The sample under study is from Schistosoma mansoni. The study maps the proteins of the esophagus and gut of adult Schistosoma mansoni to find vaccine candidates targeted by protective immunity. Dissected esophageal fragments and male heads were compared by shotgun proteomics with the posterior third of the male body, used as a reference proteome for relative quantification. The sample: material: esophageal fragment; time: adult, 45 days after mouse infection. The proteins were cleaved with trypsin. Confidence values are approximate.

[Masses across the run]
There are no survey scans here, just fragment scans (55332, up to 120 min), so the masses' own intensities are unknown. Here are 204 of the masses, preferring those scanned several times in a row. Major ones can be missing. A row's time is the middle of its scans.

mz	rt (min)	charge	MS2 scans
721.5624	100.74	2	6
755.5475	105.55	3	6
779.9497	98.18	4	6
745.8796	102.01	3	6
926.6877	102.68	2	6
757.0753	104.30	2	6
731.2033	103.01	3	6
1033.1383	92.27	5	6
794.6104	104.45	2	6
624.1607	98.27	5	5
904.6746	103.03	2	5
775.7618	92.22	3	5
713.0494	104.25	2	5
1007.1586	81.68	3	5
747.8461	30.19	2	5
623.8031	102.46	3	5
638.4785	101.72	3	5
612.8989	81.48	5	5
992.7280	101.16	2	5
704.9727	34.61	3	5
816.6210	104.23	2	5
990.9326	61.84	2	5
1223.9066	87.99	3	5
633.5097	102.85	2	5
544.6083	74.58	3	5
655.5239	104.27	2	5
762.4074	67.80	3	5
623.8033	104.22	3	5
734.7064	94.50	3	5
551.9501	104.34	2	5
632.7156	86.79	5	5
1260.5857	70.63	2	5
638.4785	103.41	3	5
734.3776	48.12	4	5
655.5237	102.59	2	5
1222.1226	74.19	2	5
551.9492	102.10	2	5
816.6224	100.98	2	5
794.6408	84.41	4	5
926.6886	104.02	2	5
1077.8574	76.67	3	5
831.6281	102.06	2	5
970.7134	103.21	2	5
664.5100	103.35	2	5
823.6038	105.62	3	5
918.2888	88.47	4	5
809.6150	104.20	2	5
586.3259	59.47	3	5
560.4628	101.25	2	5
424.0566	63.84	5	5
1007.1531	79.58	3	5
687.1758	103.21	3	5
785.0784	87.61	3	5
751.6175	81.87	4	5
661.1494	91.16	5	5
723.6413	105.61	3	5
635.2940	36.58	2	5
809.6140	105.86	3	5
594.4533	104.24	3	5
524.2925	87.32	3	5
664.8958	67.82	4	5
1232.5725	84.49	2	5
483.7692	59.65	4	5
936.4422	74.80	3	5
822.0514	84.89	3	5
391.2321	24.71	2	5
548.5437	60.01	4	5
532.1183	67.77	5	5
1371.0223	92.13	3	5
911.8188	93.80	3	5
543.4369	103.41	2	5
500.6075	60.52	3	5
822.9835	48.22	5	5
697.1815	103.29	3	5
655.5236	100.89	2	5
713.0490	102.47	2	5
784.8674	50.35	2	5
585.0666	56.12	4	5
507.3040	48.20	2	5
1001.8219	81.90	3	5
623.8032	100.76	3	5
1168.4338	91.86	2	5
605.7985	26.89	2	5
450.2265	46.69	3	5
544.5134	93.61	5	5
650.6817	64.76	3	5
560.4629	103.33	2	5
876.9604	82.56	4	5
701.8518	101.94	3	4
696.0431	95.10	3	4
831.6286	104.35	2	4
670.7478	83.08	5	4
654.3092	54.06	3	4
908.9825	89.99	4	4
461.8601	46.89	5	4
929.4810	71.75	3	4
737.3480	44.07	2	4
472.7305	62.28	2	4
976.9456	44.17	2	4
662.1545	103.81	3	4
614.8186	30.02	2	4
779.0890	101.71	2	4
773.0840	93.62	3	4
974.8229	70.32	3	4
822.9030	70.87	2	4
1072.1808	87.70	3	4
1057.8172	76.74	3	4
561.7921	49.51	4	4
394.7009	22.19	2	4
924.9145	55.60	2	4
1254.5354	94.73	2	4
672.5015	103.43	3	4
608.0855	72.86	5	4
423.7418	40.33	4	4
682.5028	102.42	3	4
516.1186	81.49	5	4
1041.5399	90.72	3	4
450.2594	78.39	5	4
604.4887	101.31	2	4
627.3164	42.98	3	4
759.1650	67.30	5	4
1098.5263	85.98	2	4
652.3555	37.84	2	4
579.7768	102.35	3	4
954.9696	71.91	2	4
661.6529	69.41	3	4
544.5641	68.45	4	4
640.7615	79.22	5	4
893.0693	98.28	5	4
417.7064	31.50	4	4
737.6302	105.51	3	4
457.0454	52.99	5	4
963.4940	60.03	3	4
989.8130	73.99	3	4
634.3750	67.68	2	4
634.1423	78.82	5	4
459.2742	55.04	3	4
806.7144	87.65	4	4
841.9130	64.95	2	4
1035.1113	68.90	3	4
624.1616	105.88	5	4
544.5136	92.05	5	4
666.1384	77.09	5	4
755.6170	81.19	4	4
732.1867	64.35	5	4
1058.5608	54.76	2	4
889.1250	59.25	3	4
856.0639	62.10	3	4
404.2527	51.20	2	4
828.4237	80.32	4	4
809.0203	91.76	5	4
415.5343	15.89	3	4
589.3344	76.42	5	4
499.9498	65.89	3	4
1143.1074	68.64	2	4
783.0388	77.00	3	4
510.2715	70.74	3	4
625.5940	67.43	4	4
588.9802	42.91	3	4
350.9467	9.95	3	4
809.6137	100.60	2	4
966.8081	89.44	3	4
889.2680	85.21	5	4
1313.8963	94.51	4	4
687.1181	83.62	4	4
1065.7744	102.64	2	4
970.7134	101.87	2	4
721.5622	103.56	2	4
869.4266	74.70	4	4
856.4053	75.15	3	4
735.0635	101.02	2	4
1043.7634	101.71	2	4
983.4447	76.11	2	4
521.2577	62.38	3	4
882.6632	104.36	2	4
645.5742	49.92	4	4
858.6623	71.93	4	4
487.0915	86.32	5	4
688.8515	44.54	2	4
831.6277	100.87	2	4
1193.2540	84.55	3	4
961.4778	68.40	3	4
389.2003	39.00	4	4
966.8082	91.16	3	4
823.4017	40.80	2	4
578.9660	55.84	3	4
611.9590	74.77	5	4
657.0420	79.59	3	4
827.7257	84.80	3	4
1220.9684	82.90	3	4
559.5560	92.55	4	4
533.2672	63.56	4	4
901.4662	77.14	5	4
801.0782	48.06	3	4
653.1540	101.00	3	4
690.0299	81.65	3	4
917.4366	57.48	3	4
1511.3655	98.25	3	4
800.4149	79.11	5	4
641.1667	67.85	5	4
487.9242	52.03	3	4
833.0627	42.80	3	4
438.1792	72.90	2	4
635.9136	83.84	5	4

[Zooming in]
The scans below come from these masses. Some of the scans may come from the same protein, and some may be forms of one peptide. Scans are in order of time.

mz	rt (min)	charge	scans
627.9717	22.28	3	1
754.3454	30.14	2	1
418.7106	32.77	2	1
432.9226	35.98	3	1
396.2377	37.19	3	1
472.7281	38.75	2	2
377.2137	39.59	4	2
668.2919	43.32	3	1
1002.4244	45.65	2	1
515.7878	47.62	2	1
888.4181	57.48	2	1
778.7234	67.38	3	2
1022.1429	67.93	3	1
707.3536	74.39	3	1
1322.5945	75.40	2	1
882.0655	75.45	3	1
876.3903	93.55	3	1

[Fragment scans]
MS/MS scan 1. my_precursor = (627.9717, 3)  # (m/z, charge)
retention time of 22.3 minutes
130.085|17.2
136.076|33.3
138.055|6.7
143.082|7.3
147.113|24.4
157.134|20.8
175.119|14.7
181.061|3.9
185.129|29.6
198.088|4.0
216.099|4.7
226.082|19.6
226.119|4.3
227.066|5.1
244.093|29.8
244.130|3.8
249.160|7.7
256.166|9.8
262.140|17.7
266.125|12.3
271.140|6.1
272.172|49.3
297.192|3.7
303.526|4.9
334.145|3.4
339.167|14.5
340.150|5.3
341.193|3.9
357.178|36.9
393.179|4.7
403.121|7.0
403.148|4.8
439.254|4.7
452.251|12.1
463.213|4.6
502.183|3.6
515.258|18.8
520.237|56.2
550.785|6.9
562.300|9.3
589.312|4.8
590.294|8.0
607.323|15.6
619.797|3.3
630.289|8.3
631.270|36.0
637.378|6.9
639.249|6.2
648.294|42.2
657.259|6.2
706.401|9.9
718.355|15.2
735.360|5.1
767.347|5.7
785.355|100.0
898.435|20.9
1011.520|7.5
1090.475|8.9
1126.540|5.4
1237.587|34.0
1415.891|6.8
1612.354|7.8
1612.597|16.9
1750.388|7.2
Fragment annotation: -
Best hit: no confident match
Some peaks fit a peptide that may have been co-isolated: QDLLHQGSNDK [z=2] - 147.113 [y1]; 244.093 [b2]; 262.140 [y2]; 357.178 [b3]; 463.213 [y4]; 520.237 [y5]; 607.323 [b5]; 648.294 [y6]; 785.355 [y7]; 898.435 [y8]; 1011.520 [y9]

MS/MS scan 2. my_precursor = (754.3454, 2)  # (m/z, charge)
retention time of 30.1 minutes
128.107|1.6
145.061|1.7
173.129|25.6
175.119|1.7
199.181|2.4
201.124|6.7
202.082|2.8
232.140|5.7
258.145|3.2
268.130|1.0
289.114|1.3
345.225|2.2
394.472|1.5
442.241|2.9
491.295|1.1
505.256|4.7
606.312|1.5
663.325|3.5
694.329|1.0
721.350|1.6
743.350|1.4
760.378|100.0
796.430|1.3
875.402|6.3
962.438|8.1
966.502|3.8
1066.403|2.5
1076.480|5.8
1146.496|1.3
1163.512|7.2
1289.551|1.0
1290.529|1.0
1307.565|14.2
Fragment annotation: 175.119 [y1]; 232.140 [y2]; 345.225 [y3]; 505.256 [y4]; 663.325 [y6]; 760.378 [y7]; 875.402 [y8]; 962.438 [y9]; 1076.480 [y10]; 1163.512 [y11]; 1307.565 [y13]; 201.124 [b2]; 258.145 [b3]; 743.350 [y7-17]; 1146.496 [y11-17]; 1289.551 [y13-18]; 1290.529 [y13-17]; 173.129 [a2]; 145.061 [internal GS]; 202.082 [internal SN]; 289.114 [internal SSN]
Best hit: SIGSSNSDPGTC[+57.0215]IGR
Conf.: confident, 99%
From: Glucosidase 2 subunit beta (A0A3Q0KLU8)

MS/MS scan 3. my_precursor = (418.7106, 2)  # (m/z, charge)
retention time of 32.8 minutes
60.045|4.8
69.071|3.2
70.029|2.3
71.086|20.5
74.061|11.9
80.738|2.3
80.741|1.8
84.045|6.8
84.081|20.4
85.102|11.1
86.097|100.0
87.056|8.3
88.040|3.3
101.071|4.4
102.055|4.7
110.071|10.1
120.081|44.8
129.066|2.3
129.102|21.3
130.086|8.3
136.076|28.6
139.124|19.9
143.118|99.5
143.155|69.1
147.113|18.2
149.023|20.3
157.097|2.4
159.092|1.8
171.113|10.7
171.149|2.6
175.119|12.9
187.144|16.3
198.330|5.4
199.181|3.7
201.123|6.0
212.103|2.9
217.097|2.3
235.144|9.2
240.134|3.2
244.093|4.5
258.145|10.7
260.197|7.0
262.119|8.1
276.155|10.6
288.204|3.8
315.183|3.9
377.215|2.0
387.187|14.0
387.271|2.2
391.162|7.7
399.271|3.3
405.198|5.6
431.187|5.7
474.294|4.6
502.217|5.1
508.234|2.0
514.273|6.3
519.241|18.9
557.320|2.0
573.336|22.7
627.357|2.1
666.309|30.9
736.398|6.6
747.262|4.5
Fragment annotation: 147.113 [y1]; 276.155 [y2]; 405.198 [y3]; 519.241 [y4]; 666.309 [y5]; 171.113 [b2]; 129.102 [y1-18]; 130.086 [y1-17]; 258.145 [y2-18]; 387.187 [y3-18]; 502.217 [y4-17]; 143.118 [a2]; 244.093 [internal NE]; 262.119 [internal FN]; 391.162 [internal FNE]; 84.045 [immonium E-18]; 84.081 [immonium K-17]; 86.097 [immonium L/I]; 87.056 [immonium N]; 102.055 [immonium E]; 120.081 [immonium F]
Best hit: GLFNEEK
Conf.: confident, 99%
From: Glucosidase 2 subunit beta (A0A3Q0KLU8)

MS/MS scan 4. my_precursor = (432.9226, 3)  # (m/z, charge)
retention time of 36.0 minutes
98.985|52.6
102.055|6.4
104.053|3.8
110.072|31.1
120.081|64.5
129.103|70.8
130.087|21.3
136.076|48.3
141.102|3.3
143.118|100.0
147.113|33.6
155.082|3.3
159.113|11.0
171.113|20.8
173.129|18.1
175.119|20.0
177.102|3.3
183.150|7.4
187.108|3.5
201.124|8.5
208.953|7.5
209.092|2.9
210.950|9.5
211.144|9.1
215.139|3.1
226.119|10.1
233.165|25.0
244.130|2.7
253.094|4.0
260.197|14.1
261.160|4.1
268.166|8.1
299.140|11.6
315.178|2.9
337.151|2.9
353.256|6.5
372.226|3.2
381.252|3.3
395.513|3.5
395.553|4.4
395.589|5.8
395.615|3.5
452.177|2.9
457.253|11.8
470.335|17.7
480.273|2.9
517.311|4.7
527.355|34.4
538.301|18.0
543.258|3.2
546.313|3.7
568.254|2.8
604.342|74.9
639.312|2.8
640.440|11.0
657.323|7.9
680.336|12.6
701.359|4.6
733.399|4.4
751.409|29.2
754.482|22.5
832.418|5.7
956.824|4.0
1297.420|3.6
Fragment annotation: 147.113 [y1]; 260.197 [y2]; 470.335 [y4]; 527.355 [y5]; 640.440 [y6]; 754.482 [y7]; 171.113 [b2]; 657.323 [b6]; 129.103 [y1-18]; 130.087 [y1-17]; 639.312 [b6-18]; 143.118 [a2]; 268.166 [internal LGP]; 381.252 [internal LGPL]; 102.055 [immonium E]
Best hit: AVEDKNLGPLIK
Conf.: confident, 99%
From: NADH-ubiquinone oxidoreductase 75 kDa subunit, mitochondrial (A0A3Q0KEP5)

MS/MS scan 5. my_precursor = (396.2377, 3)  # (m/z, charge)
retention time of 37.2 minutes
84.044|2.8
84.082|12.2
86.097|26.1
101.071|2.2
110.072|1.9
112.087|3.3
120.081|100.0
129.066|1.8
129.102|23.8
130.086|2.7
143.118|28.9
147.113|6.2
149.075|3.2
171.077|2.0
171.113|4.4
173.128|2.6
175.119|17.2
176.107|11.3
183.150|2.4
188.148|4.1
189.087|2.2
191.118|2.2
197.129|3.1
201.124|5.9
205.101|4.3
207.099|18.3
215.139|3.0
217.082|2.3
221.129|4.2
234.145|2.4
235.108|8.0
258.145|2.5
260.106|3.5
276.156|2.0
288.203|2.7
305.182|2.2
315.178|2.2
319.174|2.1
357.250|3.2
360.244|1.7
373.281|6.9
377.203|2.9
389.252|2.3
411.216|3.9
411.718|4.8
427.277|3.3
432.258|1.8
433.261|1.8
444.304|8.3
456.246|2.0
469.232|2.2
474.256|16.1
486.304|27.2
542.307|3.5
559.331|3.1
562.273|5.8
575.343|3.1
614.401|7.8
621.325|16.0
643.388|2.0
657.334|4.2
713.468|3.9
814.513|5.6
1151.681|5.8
Fragment annotation: 175.119 [y1]; 389.252 [y3]; 486.304 [y4]; 614.401 [y5]; 713.468 [y6]; 814.513 [y7]; 260.106 [b2]; 84.044 [immonium Q-17]; 84.082 [immonium K-17]; 86.097 [immonium L/I]; 101.071 [immonium Q]; 112.087 [immonium R-17]
Best hit: MQLTVKPLTR
Conf.: confident, 99%
From: Ubiquitin, putative (A0AA82N804)

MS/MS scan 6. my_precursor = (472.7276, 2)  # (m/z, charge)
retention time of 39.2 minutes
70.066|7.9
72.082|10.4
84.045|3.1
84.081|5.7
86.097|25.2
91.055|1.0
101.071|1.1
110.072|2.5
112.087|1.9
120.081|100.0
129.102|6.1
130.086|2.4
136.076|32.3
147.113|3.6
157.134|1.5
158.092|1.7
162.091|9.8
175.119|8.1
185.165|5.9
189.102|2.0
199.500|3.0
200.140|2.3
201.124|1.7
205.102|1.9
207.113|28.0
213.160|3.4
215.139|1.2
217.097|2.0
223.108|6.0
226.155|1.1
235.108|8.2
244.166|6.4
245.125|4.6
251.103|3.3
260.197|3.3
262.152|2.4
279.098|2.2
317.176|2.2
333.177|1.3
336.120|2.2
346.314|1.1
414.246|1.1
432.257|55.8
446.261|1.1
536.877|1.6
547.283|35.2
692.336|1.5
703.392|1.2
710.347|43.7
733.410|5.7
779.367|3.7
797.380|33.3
Fragment annotation: 175.119 [y1]; 262.152 [y2]; 432.257 [y4]; 547.283 [y5]; 710.347 [y6]; 797.380 [y7]; 235.108 [b2]; 158.092 [y1-17]; 245.125 [y2-17]; 414.246 [y4-18]; 692.336 [y6-18]; 779.367 [y7-18]; 217.097 [b2-18]; 207.113 [a2]; 201.124 [internal LS]; 223.108 [internal SY-28]; 251.103 [internal SY]; 279.098 [internal YD]; 336.120 [internal YDG]; 86.097 [immonium L/I]; 112.087 [immonium R-17]; 120.081 [immonium F]; 136.076 [immonium Y]
Best hit: FSYDGLSR
Conf.: confident, 99%
From: NADH-ubiquinone oxidoreductase 75 kDa subunit, mitochondrial (A0A3Q0KEP5)

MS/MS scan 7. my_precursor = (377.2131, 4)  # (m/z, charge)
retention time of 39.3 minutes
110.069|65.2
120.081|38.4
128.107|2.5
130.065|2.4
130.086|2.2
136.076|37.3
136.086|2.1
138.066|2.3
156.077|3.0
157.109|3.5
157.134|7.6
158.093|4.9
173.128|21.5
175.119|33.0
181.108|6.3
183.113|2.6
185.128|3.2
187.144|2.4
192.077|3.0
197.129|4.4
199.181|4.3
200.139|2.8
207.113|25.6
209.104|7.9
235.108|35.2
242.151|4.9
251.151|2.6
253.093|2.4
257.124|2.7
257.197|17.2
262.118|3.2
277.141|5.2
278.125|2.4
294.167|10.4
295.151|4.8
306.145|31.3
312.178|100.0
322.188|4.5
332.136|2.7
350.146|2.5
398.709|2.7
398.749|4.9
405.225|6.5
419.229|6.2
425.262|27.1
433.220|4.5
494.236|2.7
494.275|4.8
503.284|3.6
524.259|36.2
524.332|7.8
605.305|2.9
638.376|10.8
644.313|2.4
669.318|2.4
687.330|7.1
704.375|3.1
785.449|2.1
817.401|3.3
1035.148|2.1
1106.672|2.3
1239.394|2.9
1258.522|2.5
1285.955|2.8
Fragment annotation: 175.119 [y1]; 312.178 [y2]; 425.262 [y3]; 524.332 [y4]; 638.376 [y5]; 785.449 [y6]; 494.275 [b4]; 157.109 [y1-18]; 158.093 [y1-17]; 294.167 [y2-18]; 295.151 [y2-17]; 605.305 [b5-17]; 704.375 [b6-17]; 251.151 [internal LH]; 253.093 [internal DH]; 262.118 [internal FN]; 494.236 [internal LDHQ]; 110.069 [immonium H]; 120.081 [immonium F]
Best hit: KLDHQVFNVLHR
Conf.: confident, 99%
From: NADH-ubiquinone oxidoreductase 75 kDa subunit, mitochondrial (A0A3Q0KEP5)

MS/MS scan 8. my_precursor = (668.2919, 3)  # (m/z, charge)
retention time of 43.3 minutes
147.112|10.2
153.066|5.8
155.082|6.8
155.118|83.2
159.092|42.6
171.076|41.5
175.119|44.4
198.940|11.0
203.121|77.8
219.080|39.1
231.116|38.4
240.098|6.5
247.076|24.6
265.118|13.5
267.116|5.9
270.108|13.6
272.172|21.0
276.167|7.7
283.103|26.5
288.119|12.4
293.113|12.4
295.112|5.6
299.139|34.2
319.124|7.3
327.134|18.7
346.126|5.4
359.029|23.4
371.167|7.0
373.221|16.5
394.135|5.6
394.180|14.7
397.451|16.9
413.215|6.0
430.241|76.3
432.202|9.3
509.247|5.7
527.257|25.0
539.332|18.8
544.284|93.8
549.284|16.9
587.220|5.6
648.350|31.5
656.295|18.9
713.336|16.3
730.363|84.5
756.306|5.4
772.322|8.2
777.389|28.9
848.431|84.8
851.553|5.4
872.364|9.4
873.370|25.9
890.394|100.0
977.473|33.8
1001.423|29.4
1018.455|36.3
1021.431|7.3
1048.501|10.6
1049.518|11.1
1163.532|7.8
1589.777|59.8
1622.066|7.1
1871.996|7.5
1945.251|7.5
Fragment annotation: 175.119 [y1]; 276.167 [y2]; 373.221 [y3]; 430.241 [y4]; 544.284 [y5]; 730.363 [y6]; 890.394 [y7]; 1018.455 [y8]; 231.116 [b2]; 394.180 [b3]; 413.215 [y4-17]; 527.257 [y5-17]; 713.336 [y6-17]; 873.370 [y7-17]; 1001.423 [y8-17]; 203.121 [a2]; 155.082 [internal GP]; 265.118 [internal YE-28]; 267.116 [internal MY-28]; 293.113 [internal YE]; 295.112 [internal MY]; 299.139 [internal YY-28]; 327.134 [internal YY]; 587.220 [internal MYYE]; 159.092 [immonium W]
Best hit: VMYYENGQQC[+57.0215]WNGPTR
Conf.: confident, 99%
From: Glucosidase 2 subunit beta (A0A3Q0KLU8)

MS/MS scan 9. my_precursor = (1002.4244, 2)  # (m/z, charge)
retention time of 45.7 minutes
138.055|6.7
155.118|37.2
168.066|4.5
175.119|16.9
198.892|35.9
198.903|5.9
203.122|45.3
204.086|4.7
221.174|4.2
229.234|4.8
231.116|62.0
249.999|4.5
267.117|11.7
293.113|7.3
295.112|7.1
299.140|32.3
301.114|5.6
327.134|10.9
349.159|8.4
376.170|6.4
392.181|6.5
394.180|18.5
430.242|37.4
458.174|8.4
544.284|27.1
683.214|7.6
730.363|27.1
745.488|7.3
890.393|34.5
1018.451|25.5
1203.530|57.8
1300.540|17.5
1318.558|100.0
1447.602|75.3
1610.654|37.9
Relative to scan 8, this peptide measures about 0.98 Da heavier. Recurring here: that scan's b2, b3, y1, y4, y5, y6, y7 and y8.
Fragment annotation: 175.119 [y1]; 430.242 [y4]; 544.284 [y5]; 730.363 [y6]; 890.393 [y7]; 1018.451 [y8]; 1203.530 [y10]; 1318.558 [y11]; 1447.602 [y12]; 1610.654 [y13]; 231.116 [b2]; 394.180 [b3]; 1300.540 [y11-18]; 376.170 [b3-18]; 203.122 [a2]; 267.117 [internal MY-28]; 293.113 [internal YE]; 295.112 [internal MY]; 299.140 [internal YY-28]; 301.114 [internal N[+0.9840]GQ]; 327.134 [internal YY]; 458.174 [internal MYY]
Best hit: VMYYEN[+0.9840]GQQC[+57.0215]WNGPTR
Conf.: confident, 99%
From: Glucosidase 2 subunit beta (A0A3Q0KLU8)

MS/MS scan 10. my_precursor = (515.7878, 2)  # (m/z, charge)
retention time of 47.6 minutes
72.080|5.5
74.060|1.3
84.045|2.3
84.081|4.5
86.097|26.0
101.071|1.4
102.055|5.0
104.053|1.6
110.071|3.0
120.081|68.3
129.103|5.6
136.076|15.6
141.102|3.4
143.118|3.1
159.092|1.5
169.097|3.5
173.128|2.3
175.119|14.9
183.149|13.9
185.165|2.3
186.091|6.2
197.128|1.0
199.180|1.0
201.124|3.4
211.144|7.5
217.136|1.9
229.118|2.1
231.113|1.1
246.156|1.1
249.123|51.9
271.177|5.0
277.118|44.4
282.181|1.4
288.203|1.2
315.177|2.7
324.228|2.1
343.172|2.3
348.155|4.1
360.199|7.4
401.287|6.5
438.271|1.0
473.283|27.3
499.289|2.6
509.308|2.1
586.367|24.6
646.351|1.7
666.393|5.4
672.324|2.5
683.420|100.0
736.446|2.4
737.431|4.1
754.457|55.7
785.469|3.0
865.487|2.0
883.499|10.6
Fragment annotation: 175.119 [y1]; 246.156 [y2]; 360.199 [y3]; 473.283 [y4]; 586.367 [y5]; 683.420 [y6]; 754.457 [y7]; 883.499 [y8]; 277.118 [b2]; 348.155 [b3]; 343.172 [y3-17]; 666.393 [y6-17]; 737.431 [y7-17]; 865.487 [y8-18]; 249.123 [a2]; 141.102 [internal AP-28]; 169.097 [internal AP]; 183.149 [internal PL-28]; 211.144 [internal PL]; 282.181 [internal APL]; 324.228 [internal PLL]; 438.271 [internal PLLN]; 509.308 [internal PLLNA]; 84.045 [immonium E-18]; 86.097 [immonium L/I]; 102.055 [immonium E]; 120.081 [immonium F]
Best hit: FEAPLLNAR
Conf.: confident, 99%
From: NADH-ubiquinone oxidoreductase 75 kDa subunit, mitochondrial (A0A3Q0KEP5)

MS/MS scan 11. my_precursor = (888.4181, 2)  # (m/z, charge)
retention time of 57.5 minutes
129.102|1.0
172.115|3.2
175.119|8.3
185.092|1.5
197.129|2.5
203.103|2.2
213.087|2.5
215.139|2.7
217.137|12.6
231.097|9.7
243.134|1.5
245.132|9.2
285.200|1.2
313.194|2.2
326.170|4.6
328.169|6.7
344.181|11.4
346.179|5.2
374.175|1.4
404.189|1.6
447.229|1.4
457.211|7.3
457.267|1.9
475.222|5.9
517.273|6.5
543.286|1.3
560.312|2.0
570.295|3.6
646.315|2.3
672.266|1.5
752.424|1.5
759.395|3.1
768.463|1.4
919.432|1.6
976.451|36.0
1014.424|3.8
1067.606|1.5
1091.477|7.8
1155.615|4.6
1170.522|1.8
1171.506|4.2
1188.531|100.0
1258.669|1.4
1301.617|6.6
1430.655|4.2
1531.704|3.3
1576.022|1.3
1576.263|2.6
Fragment annotation: 175.119 [y1]; 404.189 [y3]; 517.273 [y4]; 646.315 [y5]; 759.395 [y6]; 919.432 [y7]; 976.451 [y8]; 1091.477 [y9]; 1188.531 [y10]; 1301.617 [y11]; 1430.655 [y12]; 1531.704 [y13]; 245.132 [b2]; 346.179 [b3]; 475.222 [b4]; 1170.522 [y10-18]; 1171.506 [y10-17]; 328.169 [b3-18]; 457.211 [b4-18]; 570.295 [b5-18]; 217.137 [a2]; 447.229 [a4]; 185.092 [internal PD-28]; 197.129 [internal LT-18]; 203.103 [internal TE-28]; 213.087 [internal PD]; 215.139 [internal LT]; 231.097 [internal TE]; 243.134 [internal EL]; 326.170 [internal LPD]; 344.181 [internal LTE]; 457.267 [internal LTEL]; 672.266 [internal PDGC[+57.0215]LE]
Best hit: MLTELPDGC[+57.0215]LELNDR
Conf.: confident, 99%
From: Glucosidase 2 subunit beta (A0A3Q0KLU8)

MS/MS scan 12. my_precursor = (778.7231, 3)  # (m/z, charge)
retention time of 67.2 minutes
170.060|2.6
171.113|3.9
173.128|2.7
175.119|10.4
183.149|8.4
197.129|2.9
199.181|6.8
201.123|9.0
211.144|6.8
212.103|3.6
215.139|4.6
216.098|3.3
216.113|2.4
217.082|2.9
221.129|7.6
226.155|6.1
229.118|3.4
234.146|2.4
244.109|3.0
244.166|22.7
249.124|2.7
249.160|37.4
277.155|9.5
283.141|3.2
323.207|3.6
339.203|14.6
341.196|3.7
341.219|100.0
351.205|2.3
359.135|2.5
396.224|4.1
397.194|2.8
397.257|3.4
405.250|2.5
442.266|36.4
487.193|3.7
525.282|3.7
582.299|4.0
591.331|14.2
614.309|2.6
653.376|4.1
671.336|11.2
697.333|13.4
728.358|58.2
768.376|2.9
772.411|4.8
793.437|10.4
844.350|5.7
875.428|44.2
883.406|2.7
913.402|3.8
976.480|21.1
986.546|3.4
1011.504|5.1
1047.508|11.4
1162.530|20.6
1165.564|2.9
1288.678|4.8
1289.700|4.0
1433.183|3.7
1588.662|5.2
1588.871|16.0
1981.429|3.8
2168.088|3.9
Fragment annotation: 244.166 [y2]; 341.219 [y3]; 171.113 [y3^2]; 442.266 [y4]; 614.309 [y6]; 671.336 [y7]; 728.358 [y8]; 875.428 [y9]; 976.480 [y10]; 1047.508 [y11]; 1162.530 [y12]; 277.155 [b2]; 405.250 [b3]; 591.331 [b4]; 986.546 [b8]; 226.155 [y2-18]; 323.207 [y3-18]; 249.160 [a2]; 183.149 [internal PL-28]; 211.144 [internal PL]; 216.113 [internal GW-28]; 217.082 [internal DT]; 221.129 [internal TF-28]; 244.109 [internal GW]; 249.124 [internal TF]; 339.203 [internal PLQ]; 359.135 [internal GWD]; 396.224 [internal PLQG]; 487.193 [internal QGWD]; 525.282 [internal WPLQ]; 582.299 [internal PLQGW]; 697.333 [internal PLQGWD]
Best hit: YIKWPLQGWDATFGGGDTPPK
Conf.: confident, 99%
From: Glutathione S-transferase class-mu 26 kDa isozyme (P15964)

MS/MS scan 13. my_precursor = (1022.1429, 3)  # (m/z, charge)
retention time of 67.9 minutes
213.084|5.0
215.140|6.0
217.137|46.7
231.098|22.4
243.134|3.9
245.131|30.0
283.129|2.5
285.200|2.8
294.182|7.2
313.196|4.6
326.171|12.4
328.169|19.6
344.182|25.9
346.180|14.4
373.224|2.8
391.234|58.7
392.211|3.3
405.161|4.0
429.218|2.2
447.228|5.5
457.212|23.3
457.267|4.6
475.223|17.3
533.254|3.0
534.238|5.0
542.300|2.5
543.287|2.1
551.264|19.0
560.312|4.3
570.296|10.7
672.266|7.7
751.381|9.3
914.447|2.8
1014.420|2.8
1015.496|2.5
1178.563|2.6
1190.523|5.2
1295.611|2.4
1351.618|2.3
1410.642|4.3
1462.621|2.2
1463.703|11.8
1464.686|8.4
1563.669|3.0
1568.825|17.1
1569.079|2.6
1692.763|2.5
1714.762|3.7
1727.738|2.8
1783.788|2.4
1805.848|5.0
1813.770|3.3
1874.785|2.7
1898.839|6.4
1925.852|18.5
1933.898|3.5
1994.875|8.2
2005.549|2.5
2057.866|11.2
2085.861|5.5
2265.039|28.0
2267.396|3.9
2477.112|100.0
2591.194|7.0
Compared with scan 11, this peptide measures about 1288.59 Da heavier. Recurring here: that scan's b2, b3 and b4. Shifted by that mass: scan 11's y1 to 1463.703 (y11 here), y3 to 1692.763 (y13 here), y4 to 1805.848 (y14 here), y8 to 2265.039 (y18 here), y10 to 2477.112 (y20 here).
Fragment annotation: 294.182 [y2]; 391.234 [y3]; 551.264 [y4]; 751.381 [y6]; 914.447 [y7]; 1015.496 [y8]; 1178.563 [y9]; 1463.703 [y11]; 1692.763 [y13]; 1805.848 [y14]; 2265.039 [y18]; 1190.523 [y19^2]; 2477.112 [y20]; 1295.611 [y21^2]; 1410.642 [y23^2]; 245.131 [b2]; 346.180 [b3]; 475.223 [b4]; 373.224 [y3-18]; 533.254 [y4-18]; 534.238 [y4-17]; 1351.618 [y22-17^2]; 328.169 [b3-18]; 457.212 [b4-18]; 570.296 [b5-18]; 217.137 [a2]; 447.228 [a4]; 215.140 [internal LT]; 231.098 [internal TE]; 243.134 [internal EL]; 326.171 [internal LPD]; 344.182 [internal LTE]; 405.161 [internal C[+57.0215]PF]; 457.267 [internal LTEL]; 672.266 [internal PDGC[+57.0215]LE]
Best hit: MLTELPDGC[+57.0215]LELNDREYTYSLC[+57.0215]PFK
Conf.: confident, 99%
From: Glucosidase 2 subunit beta (A0A3Q0KLU8)

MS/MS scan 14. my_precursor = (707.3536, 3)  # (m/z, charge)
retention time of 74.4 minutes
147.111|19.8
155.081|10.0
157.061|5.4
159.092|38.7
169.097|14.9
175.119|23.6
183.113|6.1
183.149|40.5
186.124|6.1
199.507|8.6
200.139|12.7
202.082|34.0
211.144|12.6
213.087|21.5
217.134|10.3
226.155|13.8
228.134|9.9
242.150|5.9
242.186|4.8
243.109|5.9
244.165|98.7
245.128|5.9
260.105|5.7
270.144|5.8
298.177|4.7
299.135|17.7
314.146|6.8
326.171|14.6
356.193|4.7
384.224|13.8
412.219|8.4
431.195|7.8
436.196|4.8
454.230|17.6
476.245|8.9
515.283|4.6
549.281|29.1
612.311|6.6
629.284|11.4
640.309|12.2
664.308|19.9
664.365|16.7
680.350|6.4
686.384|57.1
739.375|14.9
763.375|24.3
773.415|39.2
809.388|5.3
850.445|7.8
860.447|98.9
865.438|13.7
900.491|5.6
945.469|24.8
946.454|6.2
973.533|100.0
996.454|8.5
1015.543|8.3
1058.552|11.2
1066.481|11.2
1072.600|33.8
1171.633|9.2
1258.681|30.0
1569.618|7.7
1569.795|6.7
Fragment annotation: 147.111 [y1]; 680.350 [y6]; 809.388 [y7]; 1066.481 [y10]; 314.146 [b3]; 242.186 [y2-18]
Best hit: ANQVAGLVGPFADAESMMALK
Conf.: fairly confident, 90%
From: NADH-ubiquinone oxidoreductase 75 kDa subunit, mitochondrial (A0A3Q0KEP5)

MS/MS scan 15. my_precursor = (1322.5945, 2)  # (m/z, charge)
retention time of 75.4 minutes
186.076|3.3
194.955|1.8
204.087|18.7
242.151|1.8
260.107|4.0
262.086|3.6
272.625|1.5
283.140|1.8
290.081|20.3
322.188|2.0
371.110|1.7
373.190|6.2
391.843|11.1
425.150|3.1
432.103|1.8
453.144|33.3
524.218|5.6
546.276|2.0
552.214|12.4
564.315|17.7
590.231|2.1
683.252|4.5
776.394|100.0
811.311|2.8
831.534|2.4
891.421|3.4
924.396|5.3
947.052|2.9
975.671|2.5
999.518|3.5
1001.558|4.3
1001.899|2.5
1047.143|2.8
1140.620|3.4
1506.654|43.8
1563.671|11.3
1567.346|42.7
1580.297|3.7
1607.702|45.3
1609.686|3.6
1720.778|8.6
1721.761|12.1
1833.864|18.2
Fragment annotation: 322.188 [y2]; 564.315 [y4]; 776.394 [y6]; 891.421 [y7]; 1506.654 [y13]; 1607.702 [y14]; 1720.778 [y15]; 1833.864 [y16]; 290.081 [b2]; 453.144 [b3]; 552.214 [b4]; 683.252 [b5]; 811.311 [b6]; 924.396 [b7]; 262.086 [a2]; 425.150 [a3]; 524.218 [a4]; 242.151 [internal QL]; 260.107 [internal MQ]; 373.190 [internal MQL]
Best hit: C[+57.0215]EYVMQLITPAAC[+57.0215]SEDPDELFR
Conf.: confident, 99%
From: Glucosidase 2 subunit beta (A0A3Q0KLU8)

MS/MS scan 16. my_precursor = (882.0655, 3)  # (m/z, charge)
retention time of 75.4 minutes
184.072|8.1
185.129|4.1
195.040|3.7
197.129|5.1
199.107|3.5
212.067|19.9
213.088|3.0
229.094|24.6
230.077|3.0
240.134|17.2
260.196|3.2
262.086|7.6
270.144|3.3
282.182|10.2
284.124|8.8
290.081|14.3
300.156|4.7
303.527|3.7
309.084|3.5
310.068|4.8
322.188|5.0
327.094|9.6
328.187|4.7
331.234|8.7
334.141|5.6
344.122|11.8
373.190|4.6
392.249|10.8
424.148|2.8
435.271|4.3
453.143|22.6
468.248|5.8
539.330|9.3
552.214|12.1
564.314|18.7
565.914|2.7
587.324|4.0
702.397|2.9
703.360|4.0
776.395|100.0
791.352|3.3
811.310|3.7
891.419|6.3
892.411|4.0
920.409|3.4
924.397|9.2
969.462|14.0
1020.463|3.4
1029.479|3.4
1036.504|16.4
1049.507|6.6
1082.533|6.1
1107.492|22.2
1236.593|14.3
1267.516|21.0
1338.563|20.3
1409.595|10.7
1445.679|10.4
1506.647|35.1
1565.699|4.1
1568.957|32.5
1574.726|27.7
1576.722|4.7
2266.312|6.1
The same neutral mass as scan 15, at another charge and at about the same time. Recurring here: scan 15's b4, b6, b7, y2, y4, y6, y7 and y13.
Fragment annotation: 322.188 [y2]; 435.271 [y3]; 564.314 [y4]; 776.395 [y6]; 891.419 [y7]; 1020.463 [y8]; 1107.492 [y9]; 1267.516 [y10]; 1338.563 [y11]; 1409.595 [y12]; 1506.647 [y13]; 290.081 [b2]; 453.143 [b3]; 552.214 [b4]; 811.310 [b6]; 924.397 [b7]; 262.086 [a2]; 199.107 [internal TP]; 213.088 [internal DP]; 240.134 [internal PAA]; 270.144 [internal TPA]; 373.190 [internal MQL]
Best hit: C[+57.0215]EYVMQLITPAAC[+57.0215]SEDPDELFR
Conf.: confident, 99%
From: Glucosidase 2 subunit beta (A0A3Q0KLU8)
Looks chimeric with: NNDPALADFIESEFLHEQEDAIK [z=3] - 229.094 [b2]; 260.196 [y2]; 331.234 [y3]; 344.122 [b3]; 703.360 [y6]; 969.462 [y8]; 1574.726 [y13]

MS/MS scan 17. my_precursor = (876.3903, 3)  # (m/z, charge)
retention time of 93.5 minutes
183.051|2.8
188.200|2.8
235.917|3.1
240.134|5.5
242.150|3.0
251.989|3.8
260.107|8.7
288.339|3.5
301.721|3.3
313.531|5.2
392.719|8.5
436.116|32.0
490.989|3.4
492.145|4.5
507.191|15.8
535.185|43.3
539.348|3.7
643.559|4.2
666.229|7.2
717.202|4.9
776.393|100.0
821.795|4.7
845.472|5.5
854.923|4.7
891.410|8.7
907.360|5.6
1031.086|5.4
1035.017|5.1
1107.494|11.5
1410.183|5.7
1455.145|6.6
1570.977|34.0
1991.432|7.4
Fragment annotation: 776.393 [y6]; 1107.494 [y9]; 436.116 [b3]; 535.185 [b4]; 666.229 [b5]; 907.360 [b7]; 507.191 [a4]; 240.134 [internal PAA]; 242.150 [internal QL]; 260.107 [internal MQ]
Best hit: C[+39.9949]EYVMQLITPAAC[+57.0215]SEDPDELFR
Conf.: tentative, 40%
Alternatives: other (tentative, 60%)
From: Glucosidase 2 subunit beta (A0A3Q0KLU8), if the peptide is right

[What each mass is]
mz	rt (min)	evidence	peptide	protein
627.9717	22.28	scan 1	unknown	-
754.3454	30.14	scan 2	SIGSSNSDPGTC[+57.0215]IGR	Glucosidase 2 subunit beta (A0A3Q0KLU8)
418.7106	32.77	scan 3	GLFNEEK	Glucosidase 2 subunit beta (A0A3Q0KLU8)
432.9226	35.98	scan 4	AVEDKNLGPLIK	NADH-ubiquinone oxidoreductase 75 kDa subunit, mitochondrial (A0A3Q0KEP5)
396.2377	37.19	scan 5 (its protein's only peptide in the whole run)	MQLTVKPLTR	Ubiquitin, putative (A0AA82N804) (rests on one peptide)
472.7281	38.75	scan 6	FSYDGLSR	NADH-ubiquinone oxidoreductase 75 kDa subunit, mitochondrial (A0A3Q0KEP5)
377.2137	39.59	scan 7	KLDHQVFNVLHR	NADH-ubiquinone oxidoreductase 75 kDa subunit, mitochondrial (A0A3Q0KEP5)
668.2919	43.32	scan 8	VMYYENGQQC[+57.0215]WNGPTR	Glucosidase 2 subunit beta (A0A3Q0KLU8)
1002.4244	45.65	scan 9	VMYYEN[+0.9840]GQQC[+57.0215]WNGPTR	Glucosidase 2 subunit beta (A0A3Q0KLU8)
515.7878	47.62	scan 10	FEAPLLNAR	NADH-ubiquinone oxidoreductase 75 kDa subunit, mitochondrial (A0A3Q0KEP5)
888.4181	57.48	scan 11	MLTELPDGC[+57.0215]LELNDR	Glucosidase 2 subunit beta (A0A3Q0KLU8)
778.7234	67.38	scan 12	YIKWPLQGWDATFGGGDTPPK	Glutathione S-transferase class-mu 26 kDa isozyme (P15964)
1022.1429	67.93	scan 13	MLTELPDGC[+57.0215]LELNDREYTYSLC[+57.0215]PFK	Glucosidase 2 subunit beta (A0A3Q0KLU8)
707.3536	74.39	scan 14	ANQVAGLVGPFADAESMMALK	NADH-ubiquinone oxidoreductase 75 kDa subunit, mitochondrial (A0A3Q0KEP5)
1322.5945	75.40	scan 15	C[+57.0215]EYVMQLITPAAC[+57.0215]SEDPDELFR	Glucosidase 2 subunit beta (A0A3Q0KLU8)
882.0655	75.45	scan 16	C[+57.0215]EYVMQLITPAAC[+57.0215]SEDPDELFR	Glucosidase 2 subunit beta (A0A3Q0KLU8)
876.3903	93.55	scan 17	C[+39.9949]EYVMQLITPAAC[+57.0215]SEDPDELFR (only a guess)	Glucosidase 2 subunit beta (A0A3Q0KLU8), if the peptide is right

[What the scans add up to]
- Scans 2, 3, 8, 9, 11, 13, 15 and 16: 6 peptides of Glucosidase 2 subunit beta (A0A3Q0KLU8). These scans cover residues 159-165, 325-349, 355-369, 385-400 and 423-444 of its 450 residues. Scan 17 may belong here too.
- Scans 4, 6, 7, 10 and 14: 5 peptides of NADH-ubiquinone oxidoreductase 75 kDa subunit, mitochondrial (A0A3Q0KEP5). These scans cover residues 198-209, 331-338, 382-402, 454-462 and 550-561 of its 767 residues.